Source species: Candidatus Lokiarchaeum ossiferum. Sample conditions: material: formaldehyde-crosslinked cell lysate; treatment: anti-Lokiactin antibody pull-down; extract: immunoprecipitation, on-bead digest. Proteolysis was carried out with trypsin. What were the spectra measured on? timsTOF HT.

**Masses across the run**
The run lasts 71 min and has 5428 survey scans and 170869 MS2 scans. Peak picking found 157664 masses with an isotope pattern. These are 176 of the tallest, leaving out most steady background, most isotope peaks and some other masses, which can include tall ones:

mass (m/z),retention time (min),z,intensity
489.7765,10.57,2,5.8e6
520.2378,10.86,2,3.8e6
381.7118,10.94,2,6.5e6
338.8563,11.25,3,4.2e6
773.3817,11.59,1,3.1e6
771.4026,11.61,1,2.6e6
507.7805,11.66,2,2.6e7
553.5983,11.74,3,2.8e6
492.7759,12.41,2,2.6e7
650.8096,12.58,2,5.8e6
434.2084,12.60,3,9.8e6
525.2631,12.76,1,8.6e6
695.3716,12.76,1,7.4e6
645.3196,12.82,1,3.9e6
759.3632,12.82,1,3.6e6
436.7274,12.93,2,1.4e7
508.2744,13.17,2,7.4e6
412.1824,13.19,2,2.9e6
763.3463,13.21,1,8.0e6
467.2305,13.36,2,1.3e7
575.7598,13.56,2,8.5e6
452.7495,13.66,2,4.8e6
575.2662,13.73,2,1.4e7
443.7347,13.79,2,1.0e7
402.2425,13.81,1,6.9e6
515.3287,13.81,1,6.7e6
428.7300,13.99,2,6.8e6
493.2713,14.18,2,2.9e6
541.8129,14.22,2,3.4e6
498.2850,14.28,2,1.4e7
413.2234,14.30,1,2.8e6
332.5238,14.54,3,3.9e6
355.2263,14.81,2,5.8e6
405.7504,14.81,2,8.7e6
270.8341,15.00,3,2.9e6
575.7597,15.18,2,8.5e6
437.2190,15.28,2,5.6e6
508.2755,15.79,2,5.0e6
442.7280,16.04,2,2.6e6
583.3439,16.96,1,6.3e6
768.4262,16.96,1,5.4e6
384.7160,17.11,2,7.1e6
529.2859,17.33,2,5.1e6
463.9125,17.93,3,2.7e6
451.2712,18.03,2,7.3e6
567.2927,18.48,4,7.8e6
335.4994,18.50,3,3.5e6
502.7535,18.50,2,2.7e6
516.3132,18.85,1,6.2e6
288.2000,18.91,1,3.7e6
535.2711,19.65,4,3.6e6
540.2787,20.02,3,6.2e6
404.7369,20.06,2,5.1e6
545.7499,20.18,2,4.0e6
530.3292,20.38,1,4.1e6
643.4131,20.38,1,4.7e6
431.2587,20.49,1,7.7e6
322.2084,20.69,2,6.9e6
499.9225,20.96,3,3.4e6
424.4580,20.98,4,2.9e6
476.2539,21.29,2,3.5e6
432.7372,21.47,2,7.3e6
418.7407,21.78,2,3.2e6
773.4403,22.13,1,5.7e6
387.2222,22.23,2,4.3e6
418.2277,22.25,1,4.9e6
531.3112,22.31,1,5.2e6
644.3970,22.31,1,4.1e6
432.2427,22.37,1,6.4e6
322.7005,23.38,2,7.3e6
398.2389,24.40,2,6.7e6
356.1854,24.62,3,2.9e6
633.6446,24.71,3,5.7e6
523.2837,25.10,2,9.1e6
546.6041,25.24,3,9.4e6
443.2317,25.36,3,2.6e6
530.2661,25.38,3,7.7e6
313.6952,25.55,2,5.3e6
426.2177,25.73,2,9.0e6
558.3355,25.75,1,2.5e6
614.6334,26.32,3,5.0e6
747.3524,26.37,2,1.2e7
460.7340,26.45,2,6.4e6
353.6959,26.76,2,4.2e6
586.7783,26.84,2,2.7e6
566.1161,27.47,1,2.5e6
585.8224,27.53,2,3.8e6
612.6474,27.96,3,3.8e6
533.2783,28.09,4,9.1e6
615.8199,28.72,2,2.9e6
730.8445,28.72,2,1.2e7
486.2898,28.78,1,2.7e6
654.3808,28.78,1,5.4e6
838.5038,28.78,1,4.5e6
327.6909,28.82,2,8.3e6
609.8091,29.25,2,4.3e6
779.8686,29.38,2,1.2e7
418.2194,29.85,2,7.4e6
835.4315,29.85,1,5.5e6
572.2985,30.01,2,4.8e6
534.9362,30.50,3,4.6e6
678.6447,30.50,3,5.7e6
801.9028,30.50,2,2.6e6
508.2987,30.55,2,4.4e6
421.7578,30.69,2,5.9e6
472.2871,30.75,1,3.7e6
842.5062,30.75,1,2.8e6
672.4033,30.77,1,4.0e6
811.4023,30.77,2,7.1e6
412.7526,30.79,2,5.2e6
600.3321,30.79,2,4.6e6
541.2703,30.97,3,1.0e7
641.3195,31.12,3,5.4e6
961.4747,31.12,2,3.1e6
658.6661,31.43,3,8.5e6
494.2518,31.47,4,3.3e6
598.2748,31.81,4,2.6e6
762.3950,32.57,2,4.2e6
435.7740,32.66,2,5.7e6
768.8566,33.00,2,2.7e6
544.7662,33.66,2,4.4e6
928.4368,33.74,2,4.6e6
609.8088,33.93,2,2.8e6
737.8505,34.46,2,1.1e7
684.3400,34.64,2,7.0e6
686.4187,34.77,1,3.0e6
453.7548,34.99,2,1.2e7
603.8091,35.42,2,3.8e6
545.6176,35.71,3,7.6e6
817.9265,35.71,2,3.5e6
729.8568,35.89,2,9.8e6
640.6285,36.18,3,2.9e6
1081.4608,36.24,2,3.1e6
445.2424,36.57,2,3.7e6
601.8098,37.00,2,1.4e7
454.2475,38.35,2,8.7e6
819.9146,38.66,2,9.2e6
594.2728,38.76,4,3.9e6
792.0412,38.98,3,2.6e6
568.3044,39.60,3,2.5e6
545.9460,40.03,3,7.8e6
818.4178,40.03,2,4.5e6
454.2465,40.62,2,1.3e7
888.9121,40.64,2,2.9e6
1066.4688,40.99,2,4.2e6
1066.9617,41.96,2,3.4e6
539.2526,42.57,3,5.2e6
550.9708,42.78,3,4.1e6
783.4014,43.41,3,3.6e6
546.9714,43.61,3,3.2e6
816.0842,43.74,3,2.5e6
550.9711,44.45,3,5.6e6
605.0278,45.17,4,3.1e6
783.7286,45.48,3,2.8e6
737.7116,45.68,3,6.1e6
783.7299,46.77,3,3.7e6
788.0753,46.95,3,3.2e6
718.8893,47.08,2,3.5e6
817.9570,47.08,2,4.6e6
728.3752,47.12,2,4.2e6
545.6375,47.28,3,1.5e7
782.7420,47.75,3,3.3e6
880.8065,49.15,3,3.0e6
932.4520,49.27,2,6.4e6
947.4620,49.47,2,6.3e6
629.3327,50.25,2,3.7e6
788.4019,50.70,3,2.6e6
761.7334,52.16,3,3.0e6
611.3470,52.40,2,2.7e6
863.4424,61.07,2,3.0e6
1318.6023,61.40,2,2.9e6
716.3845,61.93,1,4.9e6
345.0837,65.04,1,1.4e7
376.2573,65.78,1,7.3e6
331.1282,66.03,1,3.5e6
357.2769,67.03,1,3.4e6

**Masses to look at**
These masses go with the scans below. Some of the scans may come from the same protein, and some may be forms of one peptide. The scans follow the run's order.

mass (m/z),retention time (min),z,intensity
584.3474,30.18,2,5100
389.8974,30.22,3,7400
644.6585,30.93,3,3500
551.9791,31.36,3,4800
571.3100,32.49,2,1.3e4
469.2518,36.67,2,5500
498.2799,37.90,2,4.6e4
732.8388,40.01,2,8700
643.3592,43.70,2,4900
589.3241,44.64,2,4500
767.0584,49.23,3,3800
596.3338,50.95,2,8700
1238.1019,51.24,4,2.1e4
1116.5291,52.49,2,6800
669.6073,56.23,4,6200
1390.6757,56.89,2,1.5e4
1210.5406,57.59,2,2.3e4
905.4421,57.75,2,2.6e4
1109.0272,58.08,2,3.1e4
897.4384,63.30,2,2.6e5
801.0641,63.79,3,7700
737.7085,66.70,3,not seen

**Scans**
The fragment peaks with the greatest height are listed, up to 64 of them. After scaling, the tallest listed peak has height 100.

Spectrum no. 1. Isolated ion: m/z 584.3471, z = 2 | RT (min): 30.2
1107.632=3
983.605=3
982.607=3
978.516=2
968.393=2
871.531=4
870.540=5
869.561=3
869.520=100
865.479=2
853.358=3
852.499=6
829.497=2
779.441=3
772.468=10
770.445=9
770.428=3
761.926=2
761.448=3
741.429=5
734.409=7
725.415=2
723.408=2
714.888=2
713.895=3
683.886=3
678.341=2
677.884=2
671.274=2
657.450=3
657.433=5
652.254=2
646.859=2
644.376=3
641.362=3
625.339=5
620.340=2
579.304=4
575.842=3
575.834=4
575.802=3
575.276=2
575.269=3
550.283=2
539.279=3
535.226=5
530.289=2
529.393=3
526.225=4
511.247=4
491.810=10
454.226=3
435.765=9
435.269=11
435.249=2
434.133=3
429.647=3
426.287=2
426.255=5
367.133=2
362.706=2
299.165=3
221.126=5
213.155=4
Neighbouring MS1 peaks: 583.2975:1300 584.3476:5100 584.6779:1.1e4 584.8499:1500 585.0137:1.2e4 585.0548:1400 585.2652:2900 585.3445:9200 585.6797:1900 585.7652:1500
Assigned peaks:
ion	m/z
y7-H2O(2+)	426.26
y7(2+)	435.27
y8(2+)	491.81
b5	511.25
p-NH3(2+)	575.83
y5	657.43
y6	772.47
y7-NH3	852.50
b8	865.48
y7	869.52
y8	982.61
Peptide: ANIPDQIIRK
Estimated confidence: 0.99
Source protein: Xaa-Pro dipeptidase (NEF87_002979, A0ABY6HW64)

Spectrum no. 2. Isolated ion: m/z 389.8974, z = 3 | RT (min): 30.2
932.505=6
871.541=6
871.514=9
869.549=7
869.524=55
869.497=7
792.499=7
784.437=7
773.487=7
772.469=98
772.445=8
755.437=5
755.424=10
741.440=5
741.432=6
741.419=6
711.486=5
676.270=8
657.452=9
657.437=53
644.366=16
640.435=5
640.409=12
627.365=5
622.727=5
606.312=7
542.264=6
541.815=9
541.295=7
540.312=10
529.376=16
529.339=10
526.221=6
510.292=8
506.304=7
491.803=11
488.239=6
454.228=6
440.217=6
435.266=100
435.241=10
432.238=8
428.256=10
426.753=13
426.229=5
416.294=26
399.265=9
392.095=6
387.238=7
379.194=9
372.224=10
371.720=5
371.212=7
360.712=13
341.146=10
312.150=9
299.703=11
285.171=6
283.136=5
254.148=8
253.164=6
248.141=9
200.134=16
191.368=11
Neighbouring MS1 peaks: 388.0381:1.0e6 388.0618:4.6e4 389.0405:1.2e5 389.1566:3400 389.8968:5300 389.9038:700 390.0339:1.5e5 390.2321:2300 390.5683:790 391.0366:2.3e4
Same neutral mass as scan 1, in a different charge state and at about the same time. Recurring here: that scan's y5, y6, y7, y7(2+) and y8(2+).
Assigned peaks:
ion	m/z
int. PDQ	341.15
b4-NH3	379.19
y3-NH3	399.27
y3	416.29
y7-NH3(2+)	426.75
y7(2+)	435.27
int. IPDQ	454.23
y8(2+)	491.80
y4	529.38
y9-NH3(2+)	540.31
y5-NH3	640.41
y5	657.44
y6-NH3	755.44
y6	772.47
y7	869.52
Peptide: ANIPDQIIRK
Estimated confidence: 0.99
Source protein: Xaa-Pro dipeptidase (NEF87_002979, A0ABY6HW64)

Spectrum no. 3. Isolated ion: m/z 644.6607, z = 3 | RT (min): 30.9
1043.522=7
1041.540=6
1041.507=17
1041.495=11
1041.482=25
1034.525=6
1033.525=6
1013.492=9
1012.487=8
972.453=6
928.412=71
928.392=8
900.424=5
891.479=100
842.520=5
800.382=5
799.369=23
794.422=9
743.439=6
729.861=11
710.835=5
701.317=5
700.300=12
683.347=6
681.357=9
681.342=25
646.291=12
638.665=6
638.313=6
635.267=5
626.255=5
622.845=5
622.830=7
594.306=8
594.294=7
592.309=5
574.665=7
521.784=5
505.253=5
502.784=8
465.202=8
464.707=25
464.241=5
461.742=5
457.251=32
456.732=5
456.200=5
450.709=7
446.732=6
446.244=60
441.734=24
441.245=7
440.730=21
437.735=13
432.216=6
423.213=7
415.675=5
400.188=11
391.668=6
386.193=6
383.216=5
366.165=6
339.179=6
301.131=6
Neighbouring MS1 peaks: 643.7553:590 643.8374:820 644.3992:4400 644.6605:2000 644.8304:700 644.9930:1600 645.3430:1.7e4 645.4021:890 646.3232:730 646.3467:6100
Assigned peaks:
ion	m/z
b8(2+)	400.19
y8(2+)	446.24
b9-NH3(2+)	456.20
y4	457.25
b9(2+)	464.71
y9(2+)	502.78
y5	594.31
b6-NH3	626.26
y6	681.34
b7	700.30
y7	794.42
b8	799.37
y8	891.48
b9	928.41
a10	1013.49
b10	1041.50
Peptide: GNRDAEGVEIPLSHPNAR
Estimated confidence: 0.90
Source protein: Phosphoenolpyruvate carboxykinase [GTP] (pckG, A0ABY6HWC6)

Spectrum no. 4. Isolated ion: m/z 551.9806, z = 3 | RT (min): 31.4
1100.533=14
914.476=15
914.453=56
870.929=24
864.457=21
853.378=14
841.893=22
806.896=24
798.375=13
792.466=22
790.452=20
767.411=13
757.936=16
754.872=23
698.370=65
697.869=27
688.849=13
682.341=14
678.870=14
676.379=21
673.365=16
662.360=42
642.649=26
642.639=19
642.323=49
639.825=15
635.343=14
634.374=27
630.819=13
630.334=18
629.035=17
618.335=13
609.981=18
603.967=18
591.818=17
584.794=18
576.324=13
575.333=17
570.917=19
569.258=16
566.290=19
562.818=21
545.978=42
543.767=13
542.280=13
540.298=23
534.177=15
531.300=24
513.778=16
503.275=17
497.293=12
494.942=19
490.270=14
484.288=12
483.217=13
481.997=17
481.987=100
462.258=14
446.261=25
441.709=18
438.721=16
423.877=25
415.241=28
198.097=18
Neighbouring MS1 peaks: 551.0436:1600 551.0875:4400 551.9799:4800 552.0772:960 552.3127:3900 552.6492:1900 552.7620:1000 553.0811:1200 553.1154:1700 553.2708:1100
Assigned peaks:
ion	m/z
b8(2+)	446.26
b10-H2O(2+)	531.30
b10(2+)	540.30
p-H2O(3+)	545.98
b5	575.33
b6	662.36
y6	676.38
b13-H2O(2+)	688.85
b13(2+)	697.87
b7	790.45
y8	864.46
Peptide: GRFTISKTSTTVDLK
Estimated confidence: 0.99

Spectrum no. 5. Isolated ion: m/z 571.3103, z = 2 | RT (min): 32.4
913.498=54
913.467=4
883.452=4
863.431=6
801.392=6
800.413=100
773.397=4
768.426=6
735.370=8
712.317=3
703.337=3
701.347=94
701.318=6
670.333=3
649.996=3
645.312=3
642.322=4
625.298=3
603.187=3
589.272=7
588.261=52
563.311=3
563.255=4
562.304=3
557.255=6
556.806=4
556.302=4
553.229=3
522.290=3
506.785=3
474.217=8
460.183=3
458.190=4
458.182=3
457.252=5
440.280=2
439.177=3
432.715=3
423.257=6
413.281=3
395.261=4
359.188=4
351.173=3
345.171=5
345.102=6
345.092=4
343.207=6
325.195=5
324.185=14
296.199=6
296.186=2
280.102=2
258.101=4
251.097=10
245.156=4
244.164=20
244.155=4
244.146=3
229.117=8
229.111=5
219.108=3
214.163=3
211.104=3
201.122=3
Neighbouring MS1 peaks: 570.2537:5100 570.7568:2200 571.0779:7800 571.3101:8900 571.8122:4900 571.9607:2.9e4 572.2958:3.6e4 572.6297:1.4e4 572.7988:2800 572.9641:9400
Assigned peaks:
ion	m/z
a2	201.12
b2-H2O	211.10
b2	229.12
y2	244.16
int. NDD	345.10
y6(2+)	351.17
y3	359.19
b4-H2O	423.26
y8(2+)	457.25
y4	474.22
y9(2+)	506.79
p-H2O(2+)	562.30
y5	588.26
y6	701.35
y7	800.41
y8	913.50
Peptide: EVIVINDDPK
Estimated confidence: 0.99
Source protein: Phosphoenolpyruvate carboxykinase [GTP] (pckG, A0ABY6HWC6)

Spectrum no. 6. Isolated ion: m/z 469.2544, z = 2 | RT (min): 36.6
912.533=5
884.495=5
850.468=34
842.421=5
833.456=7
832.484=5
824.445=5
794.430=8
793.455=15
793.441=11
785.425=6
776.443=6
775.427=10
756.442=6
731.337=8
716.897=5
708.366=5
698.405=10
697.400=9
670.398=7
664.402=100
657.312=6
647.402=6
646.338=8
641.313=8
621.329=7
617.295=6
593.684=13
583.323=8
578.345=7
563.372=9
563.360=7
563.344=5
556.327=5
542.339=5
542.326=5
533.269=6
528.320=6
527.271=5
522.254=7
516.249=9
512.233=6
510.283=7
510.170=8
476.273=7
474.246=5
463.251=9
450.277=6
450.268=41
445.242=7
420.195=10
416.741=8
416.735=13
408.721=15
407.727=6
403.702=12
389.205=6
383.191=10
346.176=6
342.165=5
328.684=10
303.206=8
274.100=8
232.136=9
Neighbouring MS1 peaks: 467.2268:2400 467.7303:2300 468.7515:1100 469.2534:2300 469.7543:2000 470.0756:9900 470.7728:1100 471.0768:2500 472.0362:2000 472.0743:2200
Assigned peaks:
ion	m/z
b3	274.10
y3	303.21
y8-H2O(2+)	416.74
y4	450.27
y5	563.36
b6-H2O	617.30
y6	664.40
y7-H2O	775.43
y7	793.44
y8-NH3	833.46
y8	850.47
Peptide: SGETLFGVK
Estimated confidence: 0.99
Source protein: Elongation factor 2 (NEF87_004973, A0ABY6HYS0)

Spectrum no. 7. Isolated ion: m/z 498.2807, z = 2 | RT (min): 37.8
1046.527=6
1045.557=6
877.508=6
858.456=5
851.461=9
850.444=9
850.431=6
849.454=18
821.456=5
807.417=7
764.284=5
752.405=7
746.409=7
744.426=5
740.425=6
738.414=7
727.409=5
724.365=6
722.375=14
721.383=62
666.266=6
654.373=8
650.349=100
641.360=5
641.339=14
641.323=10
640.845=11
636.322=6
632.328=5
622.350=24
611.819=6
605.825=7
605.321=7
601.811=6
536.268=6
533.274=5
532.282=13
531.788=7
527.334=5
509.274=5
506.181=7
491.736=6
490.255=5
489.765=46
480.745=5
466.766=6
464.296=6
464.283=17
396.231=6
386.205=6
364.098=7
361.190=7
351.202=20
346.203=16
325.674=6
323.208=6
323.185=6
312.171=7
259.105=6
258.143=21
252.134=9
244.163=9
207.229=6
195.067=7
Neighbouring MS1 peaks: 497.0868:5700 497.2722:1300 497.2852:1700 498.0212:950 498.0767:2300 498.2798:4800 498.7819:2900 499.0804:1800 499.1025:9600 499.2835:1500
Assigned peaks: nothing assigned
Peptide: no peptide assigned

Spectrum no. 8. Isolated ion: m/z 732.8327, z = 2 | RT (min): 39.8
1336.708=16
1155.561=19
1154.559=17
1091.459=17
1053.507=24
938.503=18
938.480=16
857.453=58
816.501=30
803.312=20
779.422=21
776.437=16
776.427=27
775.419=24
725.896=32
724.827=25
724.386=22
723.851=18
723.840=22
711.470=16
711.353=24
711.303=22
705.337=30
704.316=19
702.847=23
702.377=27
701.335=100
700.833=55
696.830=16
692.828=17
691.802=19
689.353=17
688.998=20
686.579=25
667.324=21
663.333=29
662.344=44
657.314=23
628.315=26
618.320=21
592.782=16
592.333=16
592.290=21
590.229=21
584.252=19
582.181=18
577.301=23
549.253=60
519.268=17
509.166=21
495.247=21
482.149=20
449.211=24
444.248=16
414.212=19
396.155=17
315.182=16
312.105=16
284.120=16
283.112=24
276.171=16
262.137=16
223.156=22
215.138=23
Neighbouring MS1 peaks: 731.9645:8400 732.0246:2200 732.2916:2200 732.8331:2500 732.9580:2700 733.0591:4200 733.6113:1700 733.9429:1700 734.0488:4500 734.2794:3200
Assigned peaks:
ion	m/z
y2	262.14
a2	283.11
b4-H2O	509.17
y5	549.25
y6	662.34
p-CH4SO(2+)	700.83
y7	775.42
y8	938.48
y9	1053.51
y10	1154.56
y10 iso1	1155.56
Peptide: M[+15.9949]YTDYLITDADK
Estimated confidence: 0.99
Source protein: Phosphoenolpyruvate carboxykinase [GTP] (pckG, A0ABY6HWC6)

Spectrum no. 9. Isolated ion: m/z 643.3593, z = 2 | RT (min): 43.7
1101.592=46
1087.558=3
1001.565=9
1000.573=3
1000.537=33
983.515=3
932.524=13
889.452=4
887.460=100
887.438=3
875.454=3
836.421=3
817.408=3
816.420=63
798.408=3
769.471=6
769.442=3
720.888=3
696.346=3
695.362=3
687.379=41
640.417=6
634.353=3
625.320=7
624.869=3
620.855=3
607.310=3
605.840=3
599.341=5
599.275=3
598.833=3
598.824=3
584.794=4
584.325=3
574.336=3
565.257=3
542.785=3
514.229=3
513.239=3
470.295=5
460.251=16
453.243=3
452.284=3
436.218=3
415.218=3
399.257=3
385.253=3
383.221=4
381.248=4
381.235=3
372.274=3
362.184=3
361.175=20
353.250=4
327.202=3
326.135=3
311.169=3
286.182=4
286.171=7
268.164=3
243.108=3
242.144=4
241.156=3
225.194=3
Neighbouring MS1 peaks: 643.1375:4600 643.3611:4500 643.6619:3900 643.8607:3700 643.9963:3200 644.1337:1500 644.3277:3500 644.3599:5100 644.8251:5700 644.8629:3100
Assigned peaks:
ion	m/z
b3-H2O	268.16
b3	286.17
int. NIV	327.20
b4-H2O	381.25
b4	399.26
int. TLAE	415.22
b5-H2O	452.28
y4	460.25
b5	470.30
y10-NH3(2+)	542.79
y11-H2O(2+)	598.83
b6	599.34
p-H2O(2+)	634.35
y6	687.38
b7-H2O	695.36
b7-NH3	696.35
y7-H2O	798.41
y7	816.42
y8	887.46
y9-NH3	983.52
y9	1000.54
y10	1101.59
Peptide: AITLAENIVEGR
Estimated confidence: 0.99
Source protein: Ribonuclease FAU-1 (NEF87_004668, A0ABY6HXX9)
Probably co-isolated: GNAIYEGVVLPR (2+, m/z 644.36): b3 243.11, y3 385.25, y6 640.42, y8 932.52

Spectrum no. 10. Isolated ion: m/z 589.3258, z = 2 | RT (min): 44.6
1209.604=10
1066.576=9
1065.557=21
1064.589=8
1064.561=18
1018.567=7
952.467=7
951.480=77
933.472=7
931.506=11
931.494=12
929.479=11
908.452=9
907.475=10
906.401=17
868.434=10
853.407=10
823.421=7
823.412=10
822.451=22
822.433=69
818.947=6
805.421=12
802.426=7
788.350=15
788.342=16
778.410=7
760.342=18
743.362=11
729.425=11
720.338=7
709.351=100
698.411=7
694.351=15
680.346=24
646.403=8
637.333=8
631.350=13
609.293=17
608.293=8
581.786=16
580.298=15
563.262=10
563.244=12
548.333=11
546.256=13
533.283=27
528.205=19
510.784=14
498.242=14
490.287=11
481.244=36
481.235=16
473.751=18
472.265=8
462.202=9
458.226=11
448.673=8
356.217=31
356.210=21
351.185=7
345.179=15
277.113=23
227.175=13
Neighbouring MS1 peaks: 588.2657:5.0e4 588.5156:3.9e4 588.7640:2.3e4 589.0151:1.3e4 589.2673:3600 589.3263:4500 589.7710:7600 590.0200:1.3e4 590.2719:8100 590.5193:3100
Assigned peaks:
ion	m/z
b2	227.18
b3	356.22
int. ITQD	458.23
b6	698.41
y6	709.35
y7	822.43
y8-H2O	933.47
y8	951.48
y9	1064.56
y9 iso1	1065.56
Peptide: ILEITQDAFK
Estimated confidence: 0.99
Source protein: Elongation factor 2 (NEF87_004973, A0ABY6HYS0)

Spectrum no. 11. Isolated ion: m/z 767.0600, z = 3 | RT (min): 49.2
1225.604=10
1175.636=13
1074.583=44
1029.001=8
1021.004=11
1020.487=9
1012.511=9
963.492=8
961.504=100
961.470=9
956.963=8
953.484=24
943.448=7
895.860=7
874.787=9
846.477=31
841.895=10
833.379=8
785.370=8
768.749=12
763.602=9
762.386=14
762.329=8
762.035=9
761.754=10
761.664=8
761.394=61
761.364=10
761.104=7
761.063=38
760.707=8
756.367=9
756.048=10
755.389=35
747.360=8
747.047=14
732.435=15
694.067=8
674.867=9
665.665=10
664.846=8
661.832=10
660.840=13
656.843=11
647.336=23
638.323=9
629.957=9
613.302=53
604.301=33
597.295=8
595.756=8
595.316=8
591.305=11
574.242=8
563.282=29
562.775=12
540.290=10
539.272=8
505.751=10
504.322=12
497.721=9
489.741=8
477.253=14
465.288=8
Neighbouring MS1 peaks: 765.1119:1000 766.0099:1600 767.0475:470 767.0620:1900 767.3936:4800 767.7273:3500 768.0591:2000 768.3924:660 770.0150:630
Assigned peaks:
ion	m/z
b4	465.29
b8(2+)	477.25
y4	504.32
b9(2+)	505.75
b10(2+)	562.78
b11-H2O(2+)	604.30
b11(2+)	613.30
b12-H2O(2+)	660.84
y12-H2O(2+)	664.85
y6	732.44
p-H2O(3+)	761.06
p-NH3(3+)	761.39
b15-NH3(2+)	833.38
b15(2+)	841.90
y7	846.48
b8	953.48
y8	961.50
b18(2+)	1020.49
y9	1074.58
y10	1175.64
b11	1225.60
Peptide: IITHP[+15.9949]NFNGNTLDNDIMLIK
Estimated confidence: 0.60
Runners-up: IITH[+15.9949]PNFNGNTLDNDIMLIK (0.10)
The doubt is over which residue is modified.
Source protein: Trypsin (P00761, Sus scrofa), a common contaminant, if the peptide is right

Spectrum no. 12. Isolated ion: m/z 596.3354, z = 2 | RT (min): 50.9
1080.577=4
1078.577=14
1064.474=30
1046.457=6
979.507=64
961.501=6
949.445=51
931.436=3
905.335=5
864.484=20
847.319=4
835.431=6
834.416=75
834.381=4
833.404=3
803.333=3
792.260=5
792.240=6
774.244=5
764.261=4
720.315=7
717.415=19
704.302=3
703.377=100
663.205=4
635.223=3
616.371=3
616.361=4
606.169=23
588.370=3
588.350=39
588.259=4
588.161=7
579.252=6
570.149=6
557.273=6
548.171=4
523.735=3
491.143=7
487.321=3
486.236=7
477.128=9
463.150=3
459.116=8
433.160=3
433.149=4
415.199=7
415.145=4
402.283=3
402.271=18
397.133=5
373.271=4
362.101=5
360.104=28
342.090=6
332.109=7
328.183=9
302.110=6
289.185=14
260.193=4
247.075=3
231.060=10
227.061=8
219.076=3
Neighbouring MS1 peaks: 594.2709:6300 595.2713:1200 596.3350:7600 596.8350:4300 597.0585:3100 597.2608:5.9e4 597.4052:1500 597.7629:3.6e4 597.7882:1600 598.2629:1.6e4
Assigned peaks:
ion	m/z
y2	260.19
b3	328.18
y4	487.32
y5	616.37
y6	717.42
y7	864.48
y8-H2O	961.50
y8	979.51
y9	1078.58
Peptide: LVDFTENLLK
Estimated confidence: 0.99
Source protein: Ribonuclease FAU-1 (NEF87_004668, A0ABY6HXX9)

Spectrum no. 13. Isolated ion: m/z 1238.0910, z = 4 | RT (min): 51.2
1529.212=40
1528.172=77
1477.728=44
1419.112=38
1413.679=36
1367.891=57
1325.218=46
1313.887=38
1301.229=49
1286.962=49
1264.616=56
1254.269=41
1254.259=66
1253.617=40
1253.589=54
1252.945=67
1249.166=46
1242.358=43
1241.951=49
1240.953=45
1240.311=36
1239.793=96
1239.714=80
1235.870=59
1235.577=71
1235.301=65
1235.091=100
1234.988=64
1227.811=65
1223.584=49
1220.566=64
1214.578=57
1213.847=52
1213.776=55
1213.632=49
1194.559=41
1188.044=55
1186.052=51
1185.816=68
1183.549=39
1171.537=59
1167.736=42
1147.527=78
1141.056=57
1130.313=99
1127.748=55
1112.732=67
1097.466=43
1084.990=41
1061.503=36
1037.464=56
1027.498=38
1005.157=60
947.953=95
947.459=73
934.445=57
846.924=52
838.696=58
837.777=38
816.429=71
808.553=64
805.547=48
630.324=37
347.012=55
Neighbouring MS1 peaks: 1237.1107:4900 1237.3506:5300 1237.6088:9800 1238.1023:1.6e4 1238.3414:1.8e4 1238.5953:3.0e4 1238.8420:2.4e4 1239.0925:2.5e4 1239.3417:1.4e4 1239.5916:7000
Assigned peaks: nothing assigned
Peptide: none found

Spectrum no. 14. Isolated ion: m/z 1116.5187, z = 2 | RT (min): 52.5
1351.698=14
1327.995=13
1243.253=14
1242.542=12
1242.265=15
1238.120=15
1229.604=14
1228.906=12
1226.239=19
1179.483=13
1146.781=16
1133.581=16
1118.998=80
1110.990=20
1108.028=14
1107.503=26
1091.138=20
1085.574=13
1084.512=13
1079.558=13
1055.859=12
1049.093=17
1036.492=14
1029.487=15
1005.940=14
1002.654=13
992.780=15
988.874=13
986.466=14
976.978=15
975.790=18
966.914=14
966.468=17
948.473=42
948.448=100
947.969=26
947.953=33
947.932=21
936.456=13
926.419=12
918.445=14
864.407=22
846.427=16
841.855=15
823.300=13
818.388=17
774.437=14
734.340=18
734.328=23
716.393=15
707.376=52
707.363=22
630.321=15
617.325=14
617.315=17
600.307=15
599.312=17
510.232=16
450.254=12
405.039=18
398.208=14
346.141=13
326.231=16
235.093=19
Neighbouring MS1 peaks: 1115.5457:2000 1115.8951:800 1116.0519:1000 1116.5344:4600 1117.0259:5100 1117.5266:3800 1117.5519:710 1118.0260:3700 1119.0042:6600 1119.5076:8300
Assigned peaks:
ion	m/z
y7	707.38
b7	734.34
y18(2+)	947.95
y9-H2O	948.47
y9	966.47
y19(2+)	1029.49
y10	1079.56
p-H2O(2+)	1107.50
Peptide: SSYPGQ[+0.9840]ITGNM[+15.9949]IC[+57.0215]VGFLEGGK
Estimated confidence: 0.30
Runners-up: SSYP[+15.9949]GQ[+0.9840]ITGNMIC[+57.0215]VGFLEGGK (0.10); SSYPGQITGN[+0.9840]M[+15.9949]IC[+57.0215]VGFLEGGK (0.05)
The doubt is over which residue is modified.
Source protein: Trypsin (P00761, Sus scrofa), a common contaminant, if the peptide is right

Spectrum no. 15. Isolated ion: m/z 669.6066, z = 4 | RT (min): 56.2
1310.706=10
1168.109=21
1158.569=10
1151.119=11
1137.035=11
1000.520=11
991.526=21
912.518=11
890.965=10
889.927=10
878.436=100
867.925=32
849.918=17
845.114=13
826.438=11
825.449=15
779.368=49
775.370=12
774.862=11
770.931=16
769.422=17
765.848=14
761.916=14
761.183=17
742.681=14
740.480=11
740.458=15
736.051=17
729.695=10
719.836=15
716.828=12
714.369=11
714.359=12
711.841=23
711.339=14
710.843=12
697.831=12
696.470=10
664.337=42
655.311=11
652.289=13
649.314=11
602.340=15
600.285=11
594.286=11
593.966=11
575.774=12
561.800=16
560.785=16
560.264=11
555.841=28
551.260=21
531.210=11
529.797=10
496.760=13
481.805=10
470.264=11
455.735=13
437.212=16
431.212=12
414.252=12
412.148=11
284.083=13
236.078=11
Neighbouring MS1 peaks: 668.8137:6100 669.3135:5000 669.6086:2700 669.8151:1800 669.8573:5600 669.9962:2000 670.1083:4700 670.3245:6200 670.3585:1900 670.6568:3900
Assigned peaks:
ion	m/z
b8-NH3(2+)	431.21
b4	437.21
b5	551.26
b10(2+)	560.79
b6	664.34
b13(2+)	710.84
b13(2+) iso1	711.34
b13(2+) iso2	711.84
b14-H2O(2+)	765.85
y14-H2O(2+)	769.42
b14(2+)	774.86
b14(2+) iso1	775.37
b7	779.37
b8	878.44
y16-NH3(2+)	890.97
b9	991.53
Peptide: LGEHNIDVLEGNEQFINAAKIITH
Estimated confidence: 0.85
Source protein: Trypsin (P00761, Sus scrofa), a common contaminant

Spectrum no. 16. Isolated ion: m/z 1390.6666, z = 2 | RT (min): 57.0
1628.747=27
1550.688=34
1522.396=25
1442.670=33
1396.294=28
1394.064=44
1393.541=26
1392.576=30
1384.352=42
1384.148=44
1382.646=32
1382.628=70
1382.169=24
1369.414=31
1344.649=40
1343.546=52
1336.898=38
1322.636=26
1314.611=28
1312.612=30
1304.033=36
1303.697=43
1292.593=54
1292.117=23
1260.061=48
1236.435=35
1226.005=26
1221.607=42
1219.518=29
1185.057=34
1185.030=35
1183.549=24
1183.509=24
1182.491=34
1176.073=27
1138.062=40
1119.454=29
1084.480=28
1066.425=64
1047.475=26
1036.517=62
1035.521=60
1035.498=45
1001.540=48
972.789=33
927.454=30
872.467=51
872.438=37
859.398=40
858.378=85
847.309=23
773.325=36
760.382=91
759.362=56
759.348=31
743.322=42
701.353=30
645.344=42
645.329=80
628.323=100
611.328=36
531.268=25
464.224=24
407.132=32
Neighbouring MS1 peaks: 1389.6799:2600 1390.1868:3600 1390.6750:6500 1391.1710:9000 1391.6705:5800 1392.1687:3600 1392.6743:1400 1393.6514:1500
Assigned peaks:
ion	m/z
b6	628.32
y5	645.33
y6	759.36
b8	858.38
y7	872.47
y8	1035.52
y8 iso1	1036.52
b10	1084.48
b11	1183.55
y9	1221.61
y10	1322.64
p-NH3(2+)	1382.17
Peptide: VVDVSQDDPEVQFTWYINNEQVR
Estimated confidence: 0.90

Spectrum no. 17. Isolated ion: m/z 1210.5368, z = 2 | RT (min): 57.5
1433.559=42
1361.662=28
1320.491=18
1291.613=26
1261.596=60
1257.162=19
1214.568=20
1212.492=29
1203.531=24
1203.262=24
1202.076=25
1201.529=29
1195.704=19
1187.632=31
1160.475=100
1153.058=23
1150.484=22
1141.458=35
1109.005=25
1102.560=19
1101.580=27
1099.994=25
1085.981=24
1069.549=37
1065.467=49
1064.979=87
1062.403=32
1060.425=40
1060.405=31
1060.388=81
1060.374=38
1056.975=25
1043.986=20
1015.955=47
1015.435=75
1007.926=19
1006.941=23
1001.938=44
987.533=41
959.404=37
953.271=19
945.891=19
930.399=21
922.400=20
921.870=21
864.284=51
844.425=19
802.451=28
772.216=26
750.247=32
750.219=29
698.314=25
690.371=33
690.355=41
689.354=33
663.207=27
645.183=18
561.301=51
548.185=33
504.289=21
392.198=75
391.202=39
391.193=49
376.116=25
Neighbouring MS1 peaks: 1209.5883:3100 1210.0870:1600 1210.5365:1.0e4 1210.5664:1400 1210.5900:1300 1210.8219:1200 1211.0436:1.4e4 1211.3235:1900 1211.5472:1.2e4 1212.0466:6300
Assigned peaks:
ion	m/z
y3	391.19
y4	504.29
b5	548.19
y5	561.30
b6-H2O	645.18
b6	663.21
y6	689.35
b7	750.25
y7	802.45
b9	864.28
y9	987.53
b11	1060.41
y10	1101.58
b12-H2O	1141.46
p-H2O(2+)	1201.53
y11	1261.60
b14	1433.56
Peptide: DSC[+57.0215]QGDSGGPVVC[+57.0215]NGQLQGIVSW
Estimated confidence: 0.99
Source protein: Trypsin (P00761, Sus scrofa), a common contaminant

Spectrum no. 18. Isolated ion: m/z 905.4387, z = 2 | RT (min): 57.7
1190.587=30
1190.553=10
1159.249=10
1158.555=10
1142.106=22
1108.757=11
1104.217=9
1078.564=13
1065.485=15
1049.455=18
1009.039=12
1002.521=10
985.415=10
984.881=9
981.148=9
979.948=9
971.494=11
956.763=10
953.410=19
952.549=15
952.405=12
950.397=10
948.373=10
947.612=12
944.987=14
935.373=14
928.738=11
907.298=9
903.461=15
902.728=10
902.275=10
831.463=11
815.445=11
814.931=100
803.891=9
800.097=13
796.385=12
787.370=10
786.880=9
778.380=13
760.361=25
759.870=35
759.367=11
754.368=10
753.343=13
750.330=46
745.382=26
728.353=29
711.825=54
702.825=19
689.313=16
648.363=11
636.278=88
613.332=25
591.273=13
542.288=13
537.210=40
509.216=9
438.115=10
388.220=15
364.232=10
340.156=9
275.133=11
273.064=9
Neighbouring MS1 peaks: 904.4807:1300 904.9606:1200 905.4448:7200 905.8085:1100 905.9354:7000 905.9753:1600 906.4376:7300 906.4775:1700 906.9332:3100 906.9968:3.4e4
Assigned peaks:
ion	m/z
y3	275.13
y4	388.22
a4	509.22
b4	537.21
b5	636.28
y7-NH3	728.35
y7	745.38
b6	750.33
b7-NH3	935.37
b7	952.41
b8	1065.49
Peptide: VC[+57.0215]NYVNW[+15.9949]IQQTIAAN
Estimated confidence: 0.90
Source protein: Trypsin (P00761, Sus scrofa), a common contaminant

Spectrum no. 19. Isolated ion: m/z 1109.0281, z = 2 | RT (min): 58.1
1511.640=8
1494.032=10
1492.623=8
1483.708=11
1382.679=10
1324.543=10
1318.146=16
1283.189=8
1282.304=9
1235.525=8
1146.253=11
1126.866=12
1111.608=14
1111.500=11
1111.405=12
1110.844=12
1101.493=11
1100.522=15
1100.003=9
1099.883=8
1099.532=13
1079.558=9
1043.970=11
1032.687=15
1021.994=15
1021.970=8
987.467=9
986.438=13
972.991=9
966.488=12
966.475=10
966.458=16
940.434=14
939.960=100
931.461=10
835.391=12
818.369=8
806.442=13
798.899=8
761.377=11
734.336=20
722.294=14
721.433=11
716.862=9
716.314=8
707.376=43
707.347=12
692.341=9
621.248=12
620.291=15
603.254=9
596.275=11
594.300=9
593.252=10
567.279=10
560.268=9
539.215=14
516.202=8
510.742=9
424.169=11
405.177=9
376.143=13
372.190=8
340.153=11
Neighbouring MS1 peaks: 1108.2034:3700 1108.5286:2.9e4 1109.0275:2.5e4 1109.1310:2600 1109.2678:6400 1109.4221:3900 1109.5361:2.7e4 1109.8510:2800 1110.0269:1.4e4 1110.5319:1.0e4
Assigned peaks:
ion	m/z
y4-H2O	372.19
int. SYPG	405.18
b6	621.25
y7	707.38
b7	734.34
y8	806.44
b8	835.39
y18(2+)	939.96
y9	966.48
y10	1079.56
p-H2O(2+)	1099.53
p-NH3(2+)	1100.00
Peptide: SSYPGQ[+0.9840]ITGNMIC[+57.0215]VGFLEGGK at M+1
Estimated confidence: 0.80
Source protein: Trypsin (P00761, Sus scrofa), a common contaminant, if the peptide is right

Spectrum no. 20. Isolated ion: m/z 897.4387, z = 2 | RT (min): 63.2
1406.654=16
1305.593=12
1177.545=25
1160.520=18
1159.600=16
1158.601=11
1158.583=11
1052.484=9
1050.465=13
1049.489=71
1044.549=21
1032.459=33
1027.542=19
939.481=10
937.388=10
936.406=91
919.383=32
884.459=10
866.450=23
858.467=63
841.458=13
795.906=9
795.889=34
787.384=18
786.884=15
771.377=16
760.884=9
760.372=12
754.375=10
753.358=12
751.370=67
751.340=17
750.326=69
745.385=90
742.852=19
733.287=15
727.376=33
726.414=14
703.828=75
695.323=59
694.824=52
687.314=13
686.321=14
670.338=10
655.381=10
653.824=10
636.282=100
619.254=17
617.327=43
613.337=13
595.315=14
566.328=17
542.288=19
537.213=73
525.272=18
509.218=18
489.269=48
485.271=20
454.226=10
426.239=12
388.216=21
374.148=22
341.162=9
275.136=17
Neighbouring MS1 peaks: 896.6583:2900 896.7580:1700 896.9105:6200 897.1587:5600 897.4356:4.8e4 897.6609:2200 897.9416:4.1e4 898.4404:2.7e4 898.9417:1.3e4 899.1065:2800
Relative to scan 18, this peptide measures about 16.00 Da lighter. Recurring here: that scan's b4, b5, b6, y3, y4 and y7. Moved by the same mass: that scan's b7 to 936.41, b8 to 1049.49.
Assigned peaks:
ion	m/z
y3	275.14
b3	374.15
y4	388.22
y5	489.27
a4	509.22
b4	537.21
y6	617.33
b5-NH3	619.25
b5	636.28
y7-H2O	727.38
y7	745.39
b6	750.33
y8	858.47
b7-NH3	919.38
b7	936.41
b8-NH3	1032.46
y9	1044.55
b8	1049.49
y10	1158.58
b9-NH3	1160.52
b9	1177.55
b11	1406.65
Peptide: VC[+57.0215]NYVNWIQQTIAAN
Estimated confidence: 0.99
Source protein: Trypsin (P00761, Sus scrofa), a common contaminant

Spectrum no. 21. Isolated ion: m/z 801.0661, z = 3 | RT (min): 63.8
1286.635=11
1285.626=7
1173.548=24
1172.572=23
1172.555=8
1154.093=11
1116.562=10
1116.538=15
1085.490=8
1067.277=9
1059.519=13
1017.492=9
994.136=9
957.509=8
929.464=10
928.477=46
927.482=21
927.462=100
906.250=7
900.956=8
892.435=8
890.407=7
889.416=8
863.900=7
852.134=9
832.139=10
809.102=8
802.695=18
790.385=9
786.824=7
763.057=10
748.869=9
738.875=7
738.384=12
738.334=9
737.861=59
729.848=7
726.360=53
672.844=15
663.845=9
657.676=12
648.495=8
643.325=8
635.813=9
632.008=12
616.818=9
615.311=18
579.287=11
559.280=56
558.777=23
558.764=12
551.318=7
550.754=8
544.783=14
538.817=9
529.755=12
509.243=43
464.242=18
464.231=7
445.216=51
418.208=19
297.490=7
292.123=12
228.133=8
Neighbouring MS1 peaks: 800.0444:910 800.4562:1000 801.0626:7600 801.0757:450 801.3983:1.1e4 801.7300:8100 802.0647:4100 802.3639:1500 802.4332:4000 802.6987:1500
Assigned peaks:
ion	m/z
y9(2+)	509.24
y10(2+)	558.78
y11(2+)	615.31
y12(2+)	672.84
y13(2+)	729.85
y9	1017.49
y10	1116.56
b10	1172.56
b11	1285.63
b11 iso1	1286.64
Peptide: M[+15.9949]VQEILNVNN[+0.9840]LVGC[+57.0215]YKGTFGK
Estimated confidence: 0.20
Runners-up: M[+15.9949]VQEILNVN[+0.9840]NLVGC[+57.0215]YKGTFGK (0.10)
The doubt is over which residue is modified.
Source protein: Vitamin B12 import ATP-binding protein BtuD (NEF87_003073, A0ABY6HTW6), if the peptide is right

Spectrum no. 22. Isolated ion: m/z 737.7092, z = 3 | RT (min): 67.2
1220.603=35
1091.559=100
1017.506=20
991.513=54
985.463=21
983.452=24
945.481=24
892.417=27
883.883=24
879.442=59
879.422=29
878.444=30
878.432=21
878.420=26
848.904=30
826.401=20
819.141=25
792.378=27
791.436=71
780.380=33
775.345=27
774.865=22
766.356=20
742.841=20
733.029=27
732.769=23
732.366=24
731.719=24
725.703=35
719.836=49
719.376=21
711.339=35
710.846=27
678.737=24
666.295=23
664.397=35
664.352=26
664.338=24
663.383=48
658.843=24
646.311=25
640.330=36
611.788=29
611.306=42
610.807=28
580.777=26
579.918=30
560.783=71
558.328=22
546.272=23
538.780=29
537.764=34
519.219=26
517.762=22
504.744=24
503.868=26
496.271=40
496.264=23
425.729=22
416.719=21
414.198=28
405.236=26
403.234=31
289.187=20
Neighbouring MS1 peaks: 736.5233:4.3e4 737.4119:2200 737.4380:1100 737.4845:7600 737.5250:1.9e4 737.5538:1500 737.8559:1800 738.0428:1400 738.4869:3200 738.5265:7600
Compared with scan 15, this peptide measures about 464.29 Da lighter. Recurring here: scan 15's b6, b8, b9, b10(2+), b13(2+) and b14(2+).
Assigned peaks:
ion	m/z
y3	289.19
y4	403.23
int. LEGN	414.20
b9(2+)	496.26
y9(2+)	517.76
int. NEQF	519.22
y10-NH3(2+)	537.76
y10(2+)	546.27
b10(2+)	560.78
b11-NH3(2+)	580.78
y11(2+)	610.81
y11(2+) iso1	611.31
b12(2+)	646.31
y6	663.38
b6	664.34
b13(2+)	710.85
b14-NH3(2+)	766.36
b14(2+)	774.87
y7	791.44
b8	878.43
y16-NH3(2+)	879.44
b9	991.51
y9-NH3	1017.51
y10	1091.56
y11	1220.60
Peptide: LGEHNIDVLEGNEQFINAAK
Estimated confidence: 0.99
Source protein: Trypsin (P00761, Sus scrofa), a common contaminant

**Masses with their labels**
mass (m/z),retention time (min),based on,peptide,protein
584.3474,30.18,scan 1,ANIPDQIIRK,Xaa-Pro dipeptidase (A0ABY6HW64)
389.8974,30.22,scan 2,ANIPDQIIRK,Xaa-Pro dipeptidase (A0ABY6HW64)
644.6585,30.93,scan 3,GNRDAEGVEIPLSHPNAR,pckG
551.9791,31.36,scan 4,GRFTISKTSTTVDLK,-
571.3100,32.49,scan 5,EVIVINDDPK,pckG
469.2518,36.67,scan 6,SGETLFGVK,Elongation factor 2 (A0ABY6HYS0)
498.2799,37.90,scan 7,unlabelled,-
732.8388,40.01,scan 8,M[+15.9949]YTDYLITDADK,pckG
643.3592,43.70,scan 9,AITLAENIVEGR,Ribonuclease FAU-1 (A0ABY6HXX9)
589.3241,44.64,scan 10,ILEITQDAFK,Elongation factor 2 (A0ABY6HYS0)
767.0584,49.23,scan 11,IITHP[+15.9949]NFNGNTLDNDIMLIK (uncertain),"Trypsin (P00761) of Sus scrofa, a contaminant, if the peptide is right"
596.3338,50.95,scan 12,LVDFTENLLK,Ribonuclease FAU-1 (A0ABY6HXX9)
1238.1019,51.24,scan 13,unlabelled,-
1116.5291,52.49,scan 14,SSYPGQ[+0.9840]ITGNM[+15.9949]IC[+57.0215]VGFLEGGK (only a guess),"Trypsin (P00761) of Sus scrofa, a contaminant, if the peptide is right"
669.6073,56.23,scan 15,LGEHNIDVLEGNEQFINAAKIITH,"Trypsin (P00761) of Sus scrofa, a contaminant"
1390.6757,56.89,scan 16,VVDVSQDDPEVQFTWYINNEQVR,-
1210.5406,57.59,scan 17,DSC[+57.0215]QGDSGGPVVC[+57.0215]NGQLQGIVSW,"Trypsin (P00761) of Sus scrofa, a contaminant"
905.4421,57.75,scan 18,VC[+57.0215]NYVNW[+15.9949]IQQTIAAN,"Trypsin (P00761) of Sus scrofa, a contaminant"
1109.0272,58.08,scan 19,SSYPGQ[+0.9840]ITGNMIC[+57.0215]VGFLEGGK at M+1 (uncertain),"Trypsin (P00761) of Sus scrofa, a contaminant, if the peptide is right"
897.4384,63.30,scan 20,VC[+57.0215]NYVNWIQQTIAAN,"Trypsin (P00761) of Sus scrofa, a contaminant"
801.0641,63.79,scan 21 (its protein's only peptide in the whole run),M[+15.9949]VQEILNVNN[+0.9840]LVGC[+57.0215]YKGTFGK (only a guess),"Vitamin B12 import ATP-binding protein BtuD (A0ABY6HTW6), if the peptide is right (rests on one peptide)"
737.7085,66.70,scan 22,LGEHNIDVLEGNEQFINAAK,"Trypsin (P00761) of Sus scrofa, a contaminant"

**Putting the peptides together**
- Scans 3, 5 and 8: 3 peptides of Phosphoenolpyruvate carboxykinase [GTP] (pckG, A0ABY6HWC6). These scans cover residues 5-16, 42-51 and 380-397 of its 630 residues.
- Scans 6 and 10: 2 peptides of Elongation factor 2 (NEF87_004973, A0ABY6HYS0). These scans cover residues 370-378 and 694-703 of its 763 residues.
- Scans 9 and 12: 2 peptides of Ribonuclease FAU-1 (NEF87_004668, A0ABY6HXX9). These scans cover residues 349-358 and 526-537 of its 539 residues.
- Scans 15, 17, 18, 20 and 22: 4 peptides of Trypsin (P00761, Sus scrofa), a common contaminant. These scans cover residues 58-81, 179-201 and 217-231 of its 231 residues. Scans 11, 14 and 19 may belong here too.